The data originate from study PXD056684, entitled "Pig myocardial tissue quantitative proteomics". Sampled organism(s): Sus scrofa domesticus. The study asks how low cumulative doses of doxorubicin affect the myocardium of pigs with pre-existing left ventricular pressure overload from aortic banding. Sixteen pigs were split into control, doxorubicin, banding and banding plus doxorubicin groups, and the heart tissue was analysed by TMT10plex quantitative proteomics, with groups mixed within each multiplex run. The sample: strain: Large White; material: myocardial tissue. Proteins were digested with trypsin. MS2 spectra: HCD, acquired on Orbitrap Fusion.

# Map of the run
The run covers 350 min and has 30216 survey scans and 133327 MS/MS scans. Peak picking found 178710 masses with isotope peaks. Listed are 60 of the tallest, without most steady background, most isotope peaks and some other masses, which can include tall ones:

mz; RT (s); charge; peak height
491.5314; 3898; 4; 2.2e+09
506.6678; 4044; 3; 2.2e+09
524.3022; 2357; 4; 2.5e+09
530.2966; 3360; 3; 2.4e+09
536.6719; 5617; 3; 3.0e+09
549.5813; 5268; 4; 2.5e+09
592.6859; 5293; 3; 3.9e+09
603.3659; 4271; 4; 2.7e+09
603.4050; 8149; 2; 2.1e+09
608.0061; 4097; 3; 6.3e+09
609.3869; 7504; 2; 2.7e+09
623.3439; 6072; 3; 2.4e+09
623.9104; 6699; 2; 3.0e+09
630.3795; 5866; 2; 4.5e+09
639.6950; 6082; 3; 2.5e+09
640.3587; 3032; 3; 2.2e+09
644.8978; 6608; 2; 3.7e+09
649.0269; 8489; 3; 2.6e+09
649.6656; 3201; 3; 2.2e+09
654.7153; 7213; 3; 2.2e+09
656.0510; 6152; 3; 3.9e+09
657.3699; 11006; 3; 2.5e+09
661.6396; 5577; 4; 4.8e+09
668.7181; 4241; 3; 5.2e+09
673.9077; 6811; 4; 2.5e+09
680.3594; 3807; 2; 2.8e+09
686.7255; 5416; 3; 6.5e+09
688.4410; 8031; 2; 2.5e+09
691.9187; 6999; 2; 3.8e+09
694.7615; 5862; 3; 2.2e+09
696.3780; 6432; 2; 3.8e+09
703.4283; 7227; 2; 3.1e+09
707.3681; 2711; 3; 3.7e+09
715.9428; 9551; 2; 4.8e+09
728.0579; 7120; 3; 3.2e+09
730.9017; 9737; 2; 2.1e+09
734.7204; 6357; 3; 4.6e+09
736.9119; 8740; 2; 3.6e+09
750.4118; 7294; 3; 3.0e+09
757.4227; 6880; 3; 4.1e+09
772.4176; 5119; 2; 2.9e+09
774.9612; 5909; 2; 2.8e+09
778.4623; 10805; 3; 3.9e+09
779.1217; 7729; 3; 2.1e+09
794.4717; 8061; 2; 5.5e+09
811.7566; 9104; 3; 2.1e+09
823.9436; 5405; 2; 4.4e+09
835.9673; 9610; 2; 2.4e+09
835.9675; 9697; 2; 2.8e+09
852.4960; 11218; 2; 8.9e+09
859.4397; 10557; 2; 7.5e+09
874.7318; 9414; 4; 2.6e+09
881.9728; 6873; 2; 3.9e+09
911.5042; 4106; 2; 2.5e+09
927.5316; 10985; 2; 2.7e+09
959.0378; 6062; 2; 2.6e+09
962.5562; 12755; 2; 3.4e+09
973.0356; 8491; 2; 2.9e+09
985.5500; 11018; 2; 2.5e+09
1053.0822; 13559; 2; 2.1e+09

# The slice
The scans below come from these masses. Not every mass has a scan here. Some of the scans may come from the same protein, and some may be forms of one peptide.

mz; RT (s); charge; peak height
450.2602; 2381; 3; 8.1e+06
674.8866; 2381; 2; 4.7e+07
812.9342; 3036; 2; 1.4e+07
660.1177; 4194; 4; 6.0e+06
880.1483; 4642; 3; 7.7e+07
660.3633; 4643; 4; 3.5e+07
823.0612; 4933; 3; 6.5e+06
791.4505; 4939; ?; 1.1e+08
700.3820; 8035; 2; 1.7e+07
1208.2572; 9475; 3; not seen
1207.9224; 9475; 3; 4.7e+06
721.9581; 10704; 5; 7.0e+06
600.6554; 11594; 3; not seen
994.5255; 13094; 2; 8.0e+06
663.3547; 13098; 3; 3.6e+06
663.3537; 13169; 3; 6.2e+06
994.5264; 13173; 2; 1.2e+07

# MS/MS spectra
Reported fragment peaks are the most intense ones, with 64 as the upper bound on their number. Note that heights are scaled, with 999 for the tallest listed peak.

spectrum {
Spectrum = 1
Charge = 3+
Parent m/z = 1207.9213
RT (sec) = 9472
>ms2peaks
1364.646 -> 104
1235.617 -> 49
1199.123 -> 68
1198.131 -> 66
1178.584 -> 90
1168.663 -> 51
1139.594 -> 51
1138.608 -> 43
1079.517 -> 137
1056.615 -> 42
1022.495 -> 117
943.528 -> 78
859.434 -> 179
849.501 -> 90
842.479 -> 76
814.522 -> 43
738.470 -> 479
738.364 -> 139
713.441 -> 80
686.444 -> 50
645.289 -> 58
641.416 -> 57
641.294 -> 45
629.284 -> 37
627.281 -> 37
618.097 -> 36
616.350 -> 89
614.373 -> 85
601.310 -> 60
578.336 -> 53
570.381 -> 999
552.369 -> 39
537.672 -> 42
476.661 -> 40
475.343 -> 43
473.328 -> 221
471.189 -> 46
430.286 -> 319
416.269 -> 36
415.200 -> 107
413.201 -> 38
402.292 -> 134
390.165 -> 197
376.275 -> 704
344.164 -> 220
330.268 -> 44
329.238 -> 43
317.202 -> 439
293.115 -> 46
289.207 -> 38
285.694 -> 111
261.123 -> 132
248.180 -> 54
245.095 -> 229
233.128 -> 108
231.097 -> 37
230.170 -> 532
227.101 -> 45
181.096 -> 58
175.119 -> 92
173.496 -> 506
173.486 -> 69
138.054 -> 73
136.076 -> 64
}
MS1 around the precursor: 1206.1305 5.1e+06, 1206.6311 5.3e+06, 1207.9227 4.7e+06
Peak identities: imm. Y 136.076, int EP 227.101, cleaved tag 230.170, int TE 231.097, int PY-CO 233.128, int PM[+15.9949] 245.095, int PY 261.123, y3++ 285.694, int EY 293.115, b1 329.238, int PM[+15.9949]V 344.164, y1 376.275, int EPY 390.165, int PM[+15.9949]VA 415.200, b2 416.269, int PEPM[+15.9949] 471.189, y2 473.328, y3-H2O 552.369, y3 570.381, b4 616.350, int PEPM[+15.9949]VA 641.294, y4 641.416, int PM[+15.9949]VATE 645.289, y5 738.470, y6-NH3 849.501, b6 859.434, b7 1022.495, b8 1079.517, b9 1178.584, b10 1235.617, b11 1364.646
Possible peptides:
#1 [+229.1629]-VSAENEYGVGEPYEMPEPM[+15.9949]VATEQPAPPK[+229.1629] isolated at M+1: low
#2 [+229.1629]-VSAENEYGVGEPYEM[+15.9949]PEPMVATEQPAPPK[+229.1629] isolated at M+1: very low
#3 [+229.1629]-VSAENEYGVGEP[+15.9949]YEMPEPMVATEQPAPPK[+229.1629] isolated at M+1: very low
#4 [+229.1629]-VSAENEYGVGEPYEMP[+15.9949]EPMVATEQPAPPK[+229.1629] isolated at M+1: very low
Source protein: Titin (A0A8D1CN76)

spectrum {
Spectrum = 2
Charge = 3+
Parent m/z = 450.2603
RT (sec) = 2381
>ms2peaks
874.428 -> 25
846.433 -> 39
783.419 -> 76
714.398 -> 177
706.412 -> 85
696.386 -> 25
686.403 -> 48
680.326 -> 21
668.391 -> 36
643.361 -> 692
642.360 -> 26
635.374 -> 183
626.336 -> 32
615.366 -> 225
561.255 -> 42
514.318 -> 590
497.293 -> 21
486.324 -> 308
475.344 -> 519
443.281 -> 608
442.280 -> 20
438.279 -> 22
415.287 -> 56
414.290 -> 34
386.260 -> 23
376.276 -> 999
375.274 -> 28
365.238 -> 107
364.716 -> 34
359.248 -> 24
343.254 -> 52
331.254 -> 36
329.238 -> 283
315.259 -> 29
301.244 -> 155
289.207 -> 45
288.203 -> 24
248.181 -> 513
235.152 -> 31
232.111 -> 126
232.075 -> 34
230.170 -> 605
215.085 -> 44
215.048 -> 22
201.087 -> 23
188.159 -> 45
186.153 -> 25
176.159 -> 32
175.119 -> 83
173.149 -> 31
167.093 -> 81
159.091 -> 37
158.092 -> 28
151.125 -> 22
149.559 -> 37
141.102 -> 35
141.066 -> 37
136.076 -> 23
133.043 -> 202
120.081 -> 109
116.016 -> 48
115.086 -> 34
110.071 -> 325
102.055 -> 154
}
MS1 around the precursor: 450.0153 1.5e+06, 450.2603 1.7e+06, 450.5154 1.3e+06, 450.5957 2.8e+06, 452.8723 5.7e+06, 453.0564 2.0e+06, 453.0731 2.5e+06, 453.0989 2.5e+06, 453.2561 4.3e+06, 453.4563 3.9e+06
Peak identities: imm. E 102.055, imm. C(cam) 133.043, int AE 201.087, cleaved tag 230.170, int AC[+57.0215] 232.075, a1 301.244, b1 329.238, y1-NH3 359.248, y1 376.276, a2 415.287, b2 443.281, y2 475.344, a3 486.324, b3-NH3 497.293, b3 514.318, a4 615.366, b4-NH3 626.336, y3 635.374, b4 643.361, a5 686.403, b5-H2O 696.386, y4 706.412, b5 714.398, a6 846.433, b6 874.428
Possible peptides:
#1 [+229.1629]-VNAEAC[+57.0215]VK[+229.1629]: very high
Source protein: Titin (A0A8D1CN76)

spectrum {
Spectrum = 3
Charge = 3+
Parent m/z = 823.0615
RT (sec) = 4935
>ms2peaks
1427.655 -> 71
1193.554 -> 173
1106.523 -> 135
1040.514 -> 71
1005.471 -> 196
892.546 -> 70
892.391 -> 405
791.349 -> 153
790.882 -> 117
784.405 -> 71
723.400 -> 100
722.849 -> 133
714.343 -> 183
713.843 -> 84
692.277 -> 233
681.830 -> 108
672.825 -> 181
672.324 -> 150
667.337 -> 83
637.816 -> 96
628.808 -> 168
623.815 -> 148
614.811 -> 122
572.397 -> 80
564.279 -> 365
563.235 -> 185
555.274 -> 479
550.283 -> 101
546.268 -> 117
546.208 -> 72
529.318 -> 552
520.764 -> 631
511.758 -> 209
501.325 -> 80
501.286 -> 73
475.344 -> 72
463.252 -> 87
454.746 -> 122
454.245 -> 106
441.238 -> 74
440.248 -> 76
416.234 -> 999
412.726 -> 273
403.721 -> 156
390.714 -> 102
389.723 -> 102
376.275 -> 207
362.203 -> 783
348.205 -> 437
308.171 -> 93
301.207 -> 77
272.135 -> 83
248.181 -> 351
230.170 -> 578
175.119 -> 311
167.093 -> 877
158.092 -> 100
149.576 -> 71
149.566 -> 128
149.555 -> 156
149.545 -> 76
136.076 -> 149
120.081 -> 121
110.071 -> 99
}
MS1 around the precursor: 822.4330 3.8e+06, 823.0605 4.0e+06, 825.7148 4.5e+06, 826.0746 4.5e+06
Peak identities: imm. H 110.071, imm. F 120.081, y1-NH3 158.092, y1 175.119, cleaved tag 230.170, y2-NH3 272.135, b1 301.207, int IH[+57.0215] 308.171, b4++ 362.203, b5-H2O++ 403.721, b5++ 412.726, b2 416.234, b6-H2O++ 454.245, b6-H2O++ M+1 454.746, b6++ 463.252, a3 501.325, b7-H2O++ 511.758, b7++ 520.764, b3 529.318, y4-NH3 546.208, b8-H2O++ 555.274, y4 563.235, b8++ 564.279, b9-H2O++ 628.808, b9++ 637.816, b10-H2O++ 672.324, b10-H2O++ M+1 672.825, y5 692.277, b11-H2O++ 722.849, b4 723.400, y6 791.349, y7 892.391, y8 1005.471, b7 1040.514, y9 1106.523, y10 1193.554, y12 1427.655
Possible peptides:
#1 [+229.1629]-ADIH[+57.0215]TTDSFSTLTVENC[+57.0215]NR: high
Source protein: Titin (A0A8D1CN76)

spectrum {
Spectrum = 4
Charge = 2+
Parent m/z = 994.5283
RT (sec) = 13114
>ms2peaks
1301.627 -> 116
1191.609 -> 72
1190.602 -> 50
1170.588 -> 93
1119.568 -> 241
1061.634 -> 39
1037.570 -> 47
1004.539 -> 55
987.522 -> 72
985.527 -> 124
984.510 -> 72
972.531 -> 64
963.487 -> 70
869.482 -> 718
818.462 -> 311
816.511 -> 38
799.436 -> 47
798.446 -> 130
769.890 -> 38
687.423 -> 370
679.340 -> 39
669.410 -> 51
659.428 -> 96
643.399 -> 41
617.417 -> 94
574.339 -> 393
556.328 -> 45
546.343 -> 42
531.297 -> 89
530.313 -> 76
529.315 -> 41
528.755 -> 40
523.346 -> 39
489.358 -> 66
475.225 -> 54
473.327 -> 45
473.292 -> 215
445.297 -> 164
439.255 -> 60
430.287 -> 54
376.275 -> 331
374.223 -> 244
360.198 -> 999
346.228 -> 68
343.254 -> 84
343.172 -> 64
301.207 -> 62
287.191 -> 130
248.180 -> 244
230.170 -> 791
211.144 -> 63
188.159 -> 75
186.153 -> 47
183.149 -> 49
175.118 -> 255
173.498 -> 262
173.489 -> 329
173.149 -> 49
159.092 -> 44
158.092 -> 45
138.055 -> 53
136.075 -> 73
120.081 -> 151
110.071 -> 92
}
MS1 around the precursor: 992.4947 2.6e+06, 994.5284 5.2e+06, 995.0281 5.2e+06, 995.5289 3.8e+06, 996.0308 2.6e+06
Peak identities: y1-NH3 158.092, imm. W 159.092, y1 175.118, int PL-CO 183.149, int PL 211.144, cleaved tag 230.170, b1 287.191, y4-NH3 343.172, a2 346.228, y4 360.198, b2 374.223, int PLLD 439.255, a3 445.297, b3 473.292, y5 475.225, a4 546.343, b4-H2O 556.328, b4 574.339, a5 659.428, b5-H2O 669.410, b5 687.423, y8 798.446, b6 818.462, y9 869.482, y10 984.510, precursor-H2O++ 985.527, b7 1004.539, b8 1119.568, y11 1170.588, b9 1190.602, b9 M+1 1191.609, y12 1301.627
Possible peptides:
#1 [+229.1629]-GSVTLMWDAPLLDGGAR: very high
Source protein: Titin (A0A8D1CN76)

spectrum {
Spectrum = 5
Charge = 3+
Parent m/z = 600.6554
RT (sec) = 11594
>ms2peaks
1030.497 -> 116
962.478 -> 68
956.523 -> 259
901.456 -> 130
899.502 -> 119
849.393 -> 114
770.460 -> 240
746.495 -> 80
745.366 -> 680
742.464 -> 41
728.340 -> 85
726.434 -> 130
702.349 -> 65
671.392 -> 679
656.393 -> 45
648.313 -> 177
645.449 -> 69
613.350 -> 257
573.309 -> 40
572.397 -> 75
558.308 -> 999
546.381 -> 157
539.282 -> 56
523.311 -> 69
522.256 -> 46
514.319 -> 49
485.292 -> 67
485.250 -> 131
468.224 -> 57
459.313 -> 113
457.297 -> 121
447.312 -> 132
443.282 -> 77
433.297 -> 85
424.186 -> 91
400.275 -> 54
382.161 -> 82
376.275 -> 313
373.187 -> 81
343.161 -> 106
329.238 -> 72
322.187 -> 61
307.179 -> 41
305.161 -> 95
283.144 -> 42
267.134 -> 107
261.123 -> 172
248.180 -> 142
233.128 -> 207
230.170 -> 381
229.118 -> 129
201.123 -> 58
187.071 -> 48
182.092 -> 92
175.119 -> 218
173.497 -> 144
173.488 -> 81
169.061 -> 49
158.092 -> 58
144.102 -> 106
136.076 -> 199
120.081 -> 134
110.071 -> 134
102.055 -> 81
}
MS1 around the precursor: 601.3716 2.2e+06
Peak identities: imm. E 102.055, imm. F 120.081, imm. Y 136.076, y1-NH3 158.092, int EG-H2O 169.061, y1 175.119, int EG 187.071, int DL-CO 201.123, int DL 229.118, cleaved tag 230.170, int PY-CO 233.128, int PY 261.123, y2-NH3 305.161, y2 322.187, b1 329.238, int NDL 343.161, y5++ 373.187, int PYY 424.186, b2 443.282, y3-NH3 468.224, y3 485.250, b3 558.308, y4 648.313, b4 671.392, y5-NH3 728.340, a5 742.464, y5 745.366, b5 770.460, b6 899.502, y7 901.456, b7 956.523, y8 1030.497
Possible peptides:
#1 [+229.1629]-VNDLVEGVPYYFR: very high
Source protein: Titin (A0A8D1CN76)

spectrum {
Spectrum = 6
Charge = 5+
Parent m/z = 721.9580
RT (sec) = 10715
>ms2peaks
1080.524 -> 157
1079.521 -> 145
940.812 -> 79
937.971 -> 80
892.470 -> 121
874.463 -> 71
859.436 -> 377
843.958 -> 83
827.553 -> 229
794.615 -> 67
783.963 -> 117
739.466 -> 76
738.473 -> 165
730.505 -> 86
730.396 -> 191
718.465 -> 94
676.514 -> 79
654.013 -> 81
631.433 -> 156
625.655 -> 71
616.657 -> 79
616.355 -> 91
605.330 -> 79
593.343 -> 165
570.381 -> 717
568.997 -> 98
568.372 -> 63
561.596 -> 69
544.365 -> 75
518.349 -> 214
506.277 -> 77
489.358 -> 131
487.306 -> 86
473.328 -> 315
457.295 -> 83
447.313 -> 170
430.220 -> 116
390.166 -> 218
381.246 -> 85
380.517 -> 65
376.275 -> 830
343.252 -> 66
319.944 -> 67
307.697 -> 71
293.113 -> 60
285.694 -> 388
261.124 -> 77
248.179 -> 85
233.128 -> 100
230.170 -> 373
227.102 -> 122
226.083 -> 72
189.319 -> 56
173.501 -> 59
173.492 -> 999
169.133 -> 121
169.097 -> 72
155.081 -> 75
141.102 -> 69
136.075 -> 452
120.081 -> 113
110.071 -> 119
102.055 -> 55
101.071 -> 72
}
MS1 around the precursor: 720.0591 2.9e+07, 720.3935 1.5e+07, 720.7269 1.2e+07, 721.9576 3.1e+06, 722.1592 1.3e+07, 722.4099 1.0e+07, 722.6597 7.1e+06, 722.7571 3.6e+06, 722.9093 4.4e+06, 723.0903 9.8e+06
Peak identities: imm. Q 101.071, imm. E 102.055, imm. Y 136.075, cleaved tag 230.170, y3++ 285.694, y1 376.275, int EPY 390.166, y2 473.328, b3 487.306, y3 570.381, b4 616.355, b5 730.396, y5 738.473, b6 859.436, b8 1079.521, b8 M+1 1080.524
Possible peptides:
#1 [+229.1629]-VSAENEYGVGEPYEMPEPMVATEQPAPPK[+229.1629] isolated at M+1: high
Source protein: Titin (A0A8D1CN76)

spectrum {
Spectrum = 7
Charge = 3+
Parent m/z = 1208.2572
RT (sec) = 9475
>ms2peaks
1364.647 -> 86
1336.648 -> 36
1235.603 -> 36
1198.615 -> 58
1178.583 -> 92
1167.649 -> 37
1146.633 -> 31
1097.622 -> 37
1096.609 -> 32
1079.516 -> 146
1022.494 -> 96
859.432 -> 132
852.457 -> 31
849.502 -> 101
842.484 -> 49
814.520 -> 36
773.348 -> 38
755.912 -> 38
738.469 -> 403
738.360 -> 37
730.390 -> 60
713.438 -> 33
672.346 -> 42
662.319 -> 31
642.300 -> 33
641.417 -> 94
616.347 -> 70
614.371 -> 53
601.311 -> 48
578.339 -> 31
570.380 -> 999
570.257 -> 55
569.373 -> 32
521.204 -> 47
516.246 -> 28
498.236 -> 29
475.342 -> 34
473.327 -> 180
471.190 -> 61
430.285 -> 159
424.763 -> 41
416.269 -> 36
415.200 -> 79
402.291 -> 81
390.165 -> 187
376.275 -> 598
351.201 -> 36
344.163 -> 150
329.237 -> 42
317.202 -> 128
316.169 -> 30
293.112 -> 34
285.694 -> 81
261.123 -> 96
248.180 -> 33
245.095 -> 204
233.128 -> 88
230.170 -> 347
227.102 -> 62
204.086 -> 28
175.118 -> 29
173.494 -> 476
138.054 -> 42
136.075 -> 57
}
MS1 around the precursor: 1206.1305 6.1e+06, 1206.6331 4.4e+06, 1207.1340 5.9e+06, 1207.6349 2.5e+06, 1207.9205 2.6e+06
Peak identities: imm. Y 136.075, int EP 227.102, cleaved tag 230.170, int PY-CO 233.128, int PM[+15.9949] 245.095, int PY 261.123, y3++ 285.694, int EY 293.112, b1 329.237, int PM[+15.9949]V 344.163, y1 376.275, int EPY 390.165, int PM[+15.9949]VA 415.200, b2 416.269, int PEPM[+15.9949] 471.190, y2 473.327, int PM[+15.9949]VAT 516.246, int PYEM 521.204, int PEPM[+15.9949]V 570.257, y3 570.380, b4 616.347, y4 641.417, b5 730.390, y5 738.469, y12++ 755.912, y6-NH3 849.502, b6 859.432, b7 1022.494, b8 1079.516, y8 1096.609, y9 1167.649, b9 1178.583, b10 1235.603, a11 1336.648, b11 1364.647
Possible peptides:
#1 [+229.1629]-VSAENEYGVGEPYEMPEPM[+15.9949]VATEQPAPPK[+229.1629] isolated at M+2: moderate
#2 [+229.1629]-VSAENEYGVGEPYEM[+15.9949]PEPMVATEQPAPPK[+229.1629] isolated at M+2: very low
#3 [+229.1629]-VSAENEYGVGEPYEMPEP[+15.9949]MVATEQPAPPK[+229.1629] isolated at M+2: very low
Source protein: Titin (A0A8D1CN76)

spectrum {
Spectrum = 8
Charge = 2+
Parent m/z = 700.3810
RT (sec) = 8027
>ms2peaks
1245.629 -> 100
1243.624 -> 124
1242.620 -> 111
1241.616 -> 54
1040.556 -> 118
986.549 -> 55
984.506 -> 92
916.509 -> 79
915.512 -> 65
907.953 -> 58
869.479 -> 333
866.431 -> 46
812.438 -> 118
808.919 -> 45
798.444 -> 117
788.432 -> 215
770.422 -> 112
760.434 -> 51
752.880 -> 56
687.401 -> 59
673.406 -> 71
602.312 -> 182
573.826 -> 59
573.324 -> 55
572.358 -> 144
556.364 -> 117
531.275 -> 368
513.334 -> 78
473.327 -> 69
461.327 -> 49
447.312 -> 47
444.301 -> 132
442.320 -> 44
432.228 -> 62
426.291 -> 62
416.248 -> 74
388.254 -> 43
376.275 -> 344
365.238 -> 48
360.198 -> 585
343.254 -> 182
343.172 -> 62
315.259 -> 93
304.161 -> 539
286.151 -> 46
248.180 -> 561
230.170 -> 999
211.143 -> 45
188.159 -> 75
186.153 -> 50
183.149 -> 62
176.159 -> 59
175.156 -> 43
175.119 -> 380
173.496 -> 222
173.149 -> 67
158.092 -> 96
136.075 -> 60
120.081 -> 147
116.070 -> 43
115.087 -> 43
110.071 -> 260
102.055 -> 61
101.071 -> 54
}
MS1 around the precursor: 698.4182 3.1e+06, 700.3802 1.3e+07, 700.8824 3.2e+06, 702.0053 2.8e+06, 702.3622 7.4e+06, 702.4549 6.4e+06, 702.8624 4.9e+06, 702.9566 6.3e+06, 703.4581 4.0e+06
Against scan 4, this peptide measures about 588.29 Da lighter. Recurring here: scan 4's y1, y4, y8, y9 and y10. Moved by the same mass: scan 4's b7 to 416.248 (b1 here), b8 to 531.275 (b2 here), b9 to 602.312 (b3 here).
Peak identities: y1-NH3 158.092, y1 175.119, cleaved tag 230.170, y3-NH3 286.151, y4-NH3 343.172, y4 360.198, a1 388.254, b1 416.248, b2 531.275, b3 602.312, y8 798.444, y9 869.479, y10 984.506, b7 1040.556
Possible peptides:
#1 [+229.1629]-WDAPLLDGGAR: very high
Source protein: Titin (A0A8D1CN76)

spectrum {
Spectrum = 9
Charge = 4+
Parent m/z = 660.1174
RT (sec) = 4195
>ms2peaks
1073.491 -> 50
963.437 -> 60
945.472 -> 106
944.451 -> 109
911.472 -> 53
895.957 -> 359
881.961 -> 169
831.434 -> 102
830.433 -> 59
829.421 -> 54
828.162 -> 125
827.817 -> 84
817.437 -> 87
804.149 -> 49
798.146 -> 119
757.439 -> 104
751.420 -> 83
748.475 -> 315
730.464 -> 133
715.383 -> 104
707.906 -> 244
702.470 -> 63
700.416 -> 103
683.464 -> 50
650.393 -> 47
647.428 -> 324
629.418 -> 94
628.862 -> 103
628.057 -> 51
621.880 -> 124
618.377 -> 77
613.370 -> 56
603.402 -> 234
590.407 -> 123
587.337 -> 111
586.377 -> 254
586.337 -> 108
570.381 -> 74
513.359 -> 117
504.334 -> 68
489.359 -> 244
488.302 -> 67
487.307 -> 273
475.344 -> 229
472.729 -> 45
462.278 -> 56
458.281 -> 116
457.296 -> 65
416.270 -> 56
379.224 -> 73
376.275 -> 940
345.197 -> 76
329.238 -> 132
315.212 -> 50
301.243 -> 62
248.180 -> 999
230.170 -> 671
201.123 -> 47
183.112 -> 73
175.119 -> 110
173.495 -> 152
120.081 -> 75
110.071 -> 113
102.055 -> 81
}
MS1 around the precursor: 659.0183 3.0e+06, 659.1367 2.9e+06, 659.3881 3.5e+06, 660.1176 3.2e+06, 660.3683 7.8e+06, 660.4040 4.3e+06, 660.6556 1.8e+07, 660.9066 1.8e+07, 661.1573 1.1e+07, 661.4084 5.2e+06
Peak identities: imm. E 102.055, int VT-H2O 183.112, int VT 201.123, cleaved tag 230.170, a1 301.243, y4-H2O++ 315.212, b1 329.238, y1 376.275, b2 416.270, b3 487.307, y2 489.359, b4 586.377, int GK[+229.1629]GD 587.337, y3 590.407, b9-NH3++ 613.370, b9++ 621.880, y4-H2O 629.418, y4 647.428, b10++ 650.393, b5 700.416, b11++ 707.906, y5-H2O 730.464, y5 748.475, b12++ 751.420, b6 757.439, b13++ 831.434, b14++ 895.957
Possible peptides:
#1 [+229.1629]-VSAVNGAGK[+229.1629]GDSC[+57.0215]EVTGTIK[+229.1629]: very high
Source protein: Titin (A0A8D1CN76)
Likely co-fragmented peptide: [+229.1629]-DIQENDEEAVQVK[+229.1629] (3+, m/z 659.02): b2 458.281, y2 475.344, b3 586.337, y3 603.402, y4 702.470, b4 715.383, b5 829.421, b6 944.451, b7 1073.491

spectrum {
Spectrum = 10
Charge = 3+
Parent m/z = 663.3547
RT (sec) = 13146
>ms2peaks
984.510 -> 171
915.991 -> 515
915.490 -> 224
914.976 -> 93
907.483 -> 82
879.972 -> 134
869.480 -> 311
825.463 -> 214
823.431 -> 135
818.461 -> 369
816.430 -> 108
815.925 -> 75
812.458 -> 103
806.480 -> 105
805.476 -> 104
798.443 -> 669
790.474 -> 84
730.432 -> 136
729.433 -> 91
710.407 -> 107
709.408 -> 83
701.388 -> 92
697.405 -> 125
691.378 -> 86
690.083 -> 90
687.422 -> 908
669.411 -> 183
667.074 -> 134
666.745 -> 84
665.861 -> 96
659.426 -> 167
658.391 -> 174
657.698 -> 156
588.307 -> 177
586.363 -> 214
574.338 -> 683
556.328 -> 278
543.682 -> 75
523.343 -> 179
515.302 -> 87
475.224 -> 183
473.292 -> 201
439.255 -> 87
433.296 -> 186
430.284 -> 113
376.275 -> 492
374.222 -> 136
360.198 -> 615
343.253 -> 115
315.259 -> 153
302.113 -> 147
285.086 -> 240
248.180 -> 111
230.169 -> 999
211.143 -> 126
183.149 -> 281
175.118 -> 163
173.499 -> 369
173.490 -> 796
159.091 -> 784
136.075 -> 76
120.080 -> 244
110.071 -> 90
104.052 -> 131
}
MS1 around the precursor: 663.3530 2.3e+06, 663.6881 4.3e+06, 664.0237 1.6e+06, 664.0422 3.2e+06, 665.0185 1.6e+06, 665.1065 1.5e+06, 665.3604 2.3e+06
Same neutral mass as scan 4, at another charge. Recurring here: scan 4's b5, b6, y1, y4, y5, y8, y9 and y10.
Peak identities: imm. M 104.052, imm. W 159.091, y1 175.118, int PL-CO 183.149, int PL 211.143, cleaved tag 230.169, int WD 302.113, y4 360.198, b2 374.222, int PLLD 439.255, b3 473.292, y5 475.224, b4-H2O 556.328, b4 574.338, y6 588.307, a5 659.426, b5-H2O 669.411, b5 687.422, y7 701.388, y8 798.443, b6 818.461, y9 869.480, y10 984.510
Possible peptides:
#1 [+229.1629]-GSVTLMWDAPLLDGGAR: very high
Source protein: Titin (A0A8D1CN76)

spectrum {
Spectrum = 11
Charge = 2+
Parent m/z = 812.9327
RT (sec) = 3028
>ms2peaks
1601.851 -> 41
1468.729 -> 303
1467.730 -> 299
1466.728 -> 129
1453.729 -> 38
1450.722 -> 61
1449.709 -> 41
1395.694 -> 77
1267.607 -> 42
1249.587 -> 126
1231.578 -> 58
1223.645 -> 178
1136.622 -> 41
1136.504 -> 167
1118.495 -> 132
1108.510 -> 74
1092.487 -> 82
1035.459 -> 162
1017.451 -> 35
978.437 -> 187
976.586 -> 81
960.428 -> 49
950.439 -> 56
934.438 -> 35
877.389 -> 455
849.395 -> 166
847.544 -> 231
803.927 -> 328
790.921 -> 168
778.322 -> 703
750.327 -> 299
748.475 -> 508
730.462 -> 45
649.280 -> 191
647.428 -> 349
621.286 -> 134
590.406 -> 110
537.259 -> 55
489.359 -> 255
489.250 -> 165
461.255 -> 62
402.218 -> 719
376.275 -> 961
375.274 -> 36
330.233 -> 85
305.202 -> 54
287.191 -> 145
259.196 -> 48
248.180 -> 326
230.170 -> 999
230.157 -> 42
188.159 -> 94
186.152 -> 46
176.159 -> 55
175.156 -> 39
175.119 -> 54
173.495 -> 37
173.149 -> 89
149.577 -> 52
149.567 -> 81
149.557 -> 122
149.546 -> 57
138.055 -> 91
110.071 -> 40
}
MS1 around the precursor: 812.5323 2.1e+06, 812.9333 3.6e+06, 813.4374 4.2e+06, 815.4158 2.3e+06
Against scan 9, the neutral mass is about 1012.59 Da lighter. Recurring here: scan 9's y1, y2, y3, y4 and y5.
Peak identities: cleaved tag 230.170, a1 259.196, b1 287.191, y1 376.275, b2 402.218, a3 461.255, b3 489.250, y2 489.359, y3 590.406, a4 621.286, y4 647.428, b4 649.280, y5-H2O 730.462, y5 748.475, a5 750.327, b5 778.322, precursor-H2O++ 803.927, y6 847.544, a6 849.395, b6 877.389, a7 950.439, b7-H2O 960.428, y7 976.586, b7 978.437, b8-H2O 1017.451, b8 1035.459, a9 1108.510, b9-H2O 1118.495, b9 1136.504, y8 1136.622, y9 1223.645, b10-H2O 1231.578, b10 1249.587
Possible peptides:
#1 [+229.1629]-GDSC[+57.0215]EVTGTIK[+229.1629]: very high
Source protein: Titin (A0A8D1CN76)

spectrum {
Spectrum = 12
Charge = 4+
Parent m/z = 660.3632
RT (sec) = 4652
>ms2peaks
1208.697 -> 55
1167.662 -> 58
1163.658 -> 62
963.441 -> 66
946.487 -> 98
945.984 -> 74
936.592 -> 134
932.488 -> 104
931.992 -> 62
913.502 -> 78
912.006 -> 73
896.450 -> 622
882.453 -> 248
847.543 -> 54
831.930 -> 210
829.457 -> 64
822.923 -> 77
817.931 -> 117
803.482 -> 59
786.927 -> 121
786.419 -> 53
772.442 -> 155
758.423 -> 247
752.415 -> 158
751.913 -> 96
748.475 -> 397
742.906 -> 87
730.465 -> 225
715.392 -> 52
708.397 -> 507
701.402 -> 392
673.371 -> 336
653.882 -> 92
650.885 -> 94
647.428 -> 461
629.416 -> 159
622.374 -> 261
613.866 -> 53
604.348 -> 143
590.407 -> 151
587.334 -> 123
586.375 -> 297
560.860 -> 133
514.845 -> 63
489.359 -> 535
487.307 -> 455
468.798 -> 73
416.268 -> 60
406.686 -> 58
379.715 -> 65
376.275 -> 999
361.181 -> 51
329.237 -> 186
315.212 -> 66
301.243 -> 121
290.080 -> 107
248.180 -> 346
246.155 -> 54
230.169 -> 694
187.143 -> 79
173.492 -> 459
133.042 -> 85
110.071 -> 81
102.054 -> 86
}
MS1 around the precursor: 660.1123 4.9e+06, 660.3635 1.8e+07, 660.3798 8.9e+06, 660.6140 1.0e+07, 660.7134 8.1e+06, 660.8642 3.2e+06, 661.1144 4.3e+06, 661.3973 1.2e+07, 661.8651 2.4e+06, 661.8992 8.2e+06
Relative to scan 9, the neutral mass is about 0.98 Da heavier. Shared peaks include scan 9's b2, b3, b4, y1, y2, y3, y4 and y5. Shifted by that mass, divided by the ion's charge: scan 9's b5 to 701.402, b6 to 758.423, b9++ to 622.374, b10++ to 650.885, b11++ to 708.397.
Peak identities: imm. E 102.054, imm. C(cam) 133.042, cleaved tag 230.169, int C[+57.0215]E 290.080, a1 301.243, y4-H2O++ 315.212, b1 329.237, y1 376.275, b2 416.268, b3 487.307, y2 489.359, b4 586.375, int GK[+229.1629]GD 587.334, y3 590.407, b9-NH3++ 613.866, b9++ 622.374, y4-H2O 629.416, y4 647.428, b10++ 650.885, b5 701.402, b11++ 708.397, y5-H2O 730.465, b12-H2O++ 742.906, y5 748.475, b12++ 751.913, b12++ M+1 752.415, b6 758.423, b13-H2O++ 822.923, b7 829.457, b13++ 831.930, y6 847.543, b14++ 896.450, y14-NH3++ 932.488, b15++ 945.984, b15++ M+1 946.487
Possible peptides:
#1 [+229.1629]-VSAVN[+0.9840]GAGK[+229.1629]GDSC[+57.0215]EVTGTIK[+229.1629]: very high
Source protein: Titin (A0A8D1CN76)

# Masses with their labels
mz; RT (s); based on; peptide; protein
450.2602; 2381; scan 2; [+229.1629]-VNAEAC[+57.0215]VK[+229.1629]; Titin (A0A8D1CN76)
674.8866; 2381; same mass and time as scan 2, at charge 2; [+229.1629]-VNAEAC[+57.0215]VK[+229.1629]; Titin (A0A8D1CN76)
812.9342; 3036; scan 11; [+229.1629]-GDSC[+57.0215]EVTGTIK[+229.1629]; Titin (A0A8D1CN76)
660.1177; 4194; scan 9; [+229.1629]-VSAVNGAGK[+229.1629]GDSC[+57.0215]EVTGTIK[+229.1629]; Titin (A0A8D1CN76)
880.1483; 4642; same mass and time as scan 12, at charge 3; [+229.1629]-VSAVN[+0.9840]GAGK[+229.1629]GDSC[+57.0215]EVTGTIK[+229.1629]; Titin (A0A8D1CN76)
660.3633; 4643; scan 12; [+229.1629]-VSAVN[+0.9840]GAGK[+229.1629]GDSC[+57.0215]EVTGTIK[+229.1629]; Titin (A0A8D1CN76)
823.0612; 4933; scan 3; [+229.1629]-ADIH[+57.0215]TTDSFSTLTVENC[+57.0215]NR; Titin (A0A8D1CN76)
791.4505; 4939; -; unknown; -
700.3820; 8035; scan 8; [+229.1629]-WDAPLLDGGAR; Titin (A0A8D1CN76)
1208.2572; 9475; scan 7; [+229.1629]-VSAENEYGVGEPYEMPEPM[+15.9949]VATEQPAPPK[+229.1629] isolated at M+2 (site uncertain); Titin (A0A8D1CN76)
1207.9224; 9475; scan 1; [+229.1629]-VSAENEYGVGEPYEMPEPM[+15.9949]VATEQPAPPK[+229.1629] isolated at M+1 (site uncertain); Titin (A0A8D1CN76)
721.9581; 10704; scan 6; [+229.1629]-VSAENEYGVGEPYEMPEPMVATEQPAPPK[+229.1629] isolated at M+1; Titin (A0A8D1CN76)
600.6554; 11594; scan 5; [+229.1629]-VNDLVEGVPYYFR; Titin (A0A8D1CN76)
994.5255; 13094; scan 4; [+229.1629]-GSVTLMWDAPLLDGGAR; Titin (A0A8D1CN76)
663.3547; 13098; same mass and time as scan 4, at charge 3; [+229.1629]-GSVTLMWDAPLLDGGAR; Titin (A0A8D1CN76)
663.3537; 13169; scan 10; [+229.1629]-GSVTLMWDAPLLDGGAR; Titin (A0A8D1CN76)
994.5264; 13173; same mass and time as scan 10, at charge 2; [+229.1629]-GSVTLMWDAPLLDGGAR; Titin (A0A8D1CN76)

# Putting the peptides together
- Scans 1, 2, 3, 4, 5, 6, 7, 8, 9, 10, 11 and 12: 8 peptides of Titin (A0A8D1CN76). These scans cover residues 21900-21907, 21925-21944, 21999-22017, 22060-22076 and 22106-22147 of its 27023 residues.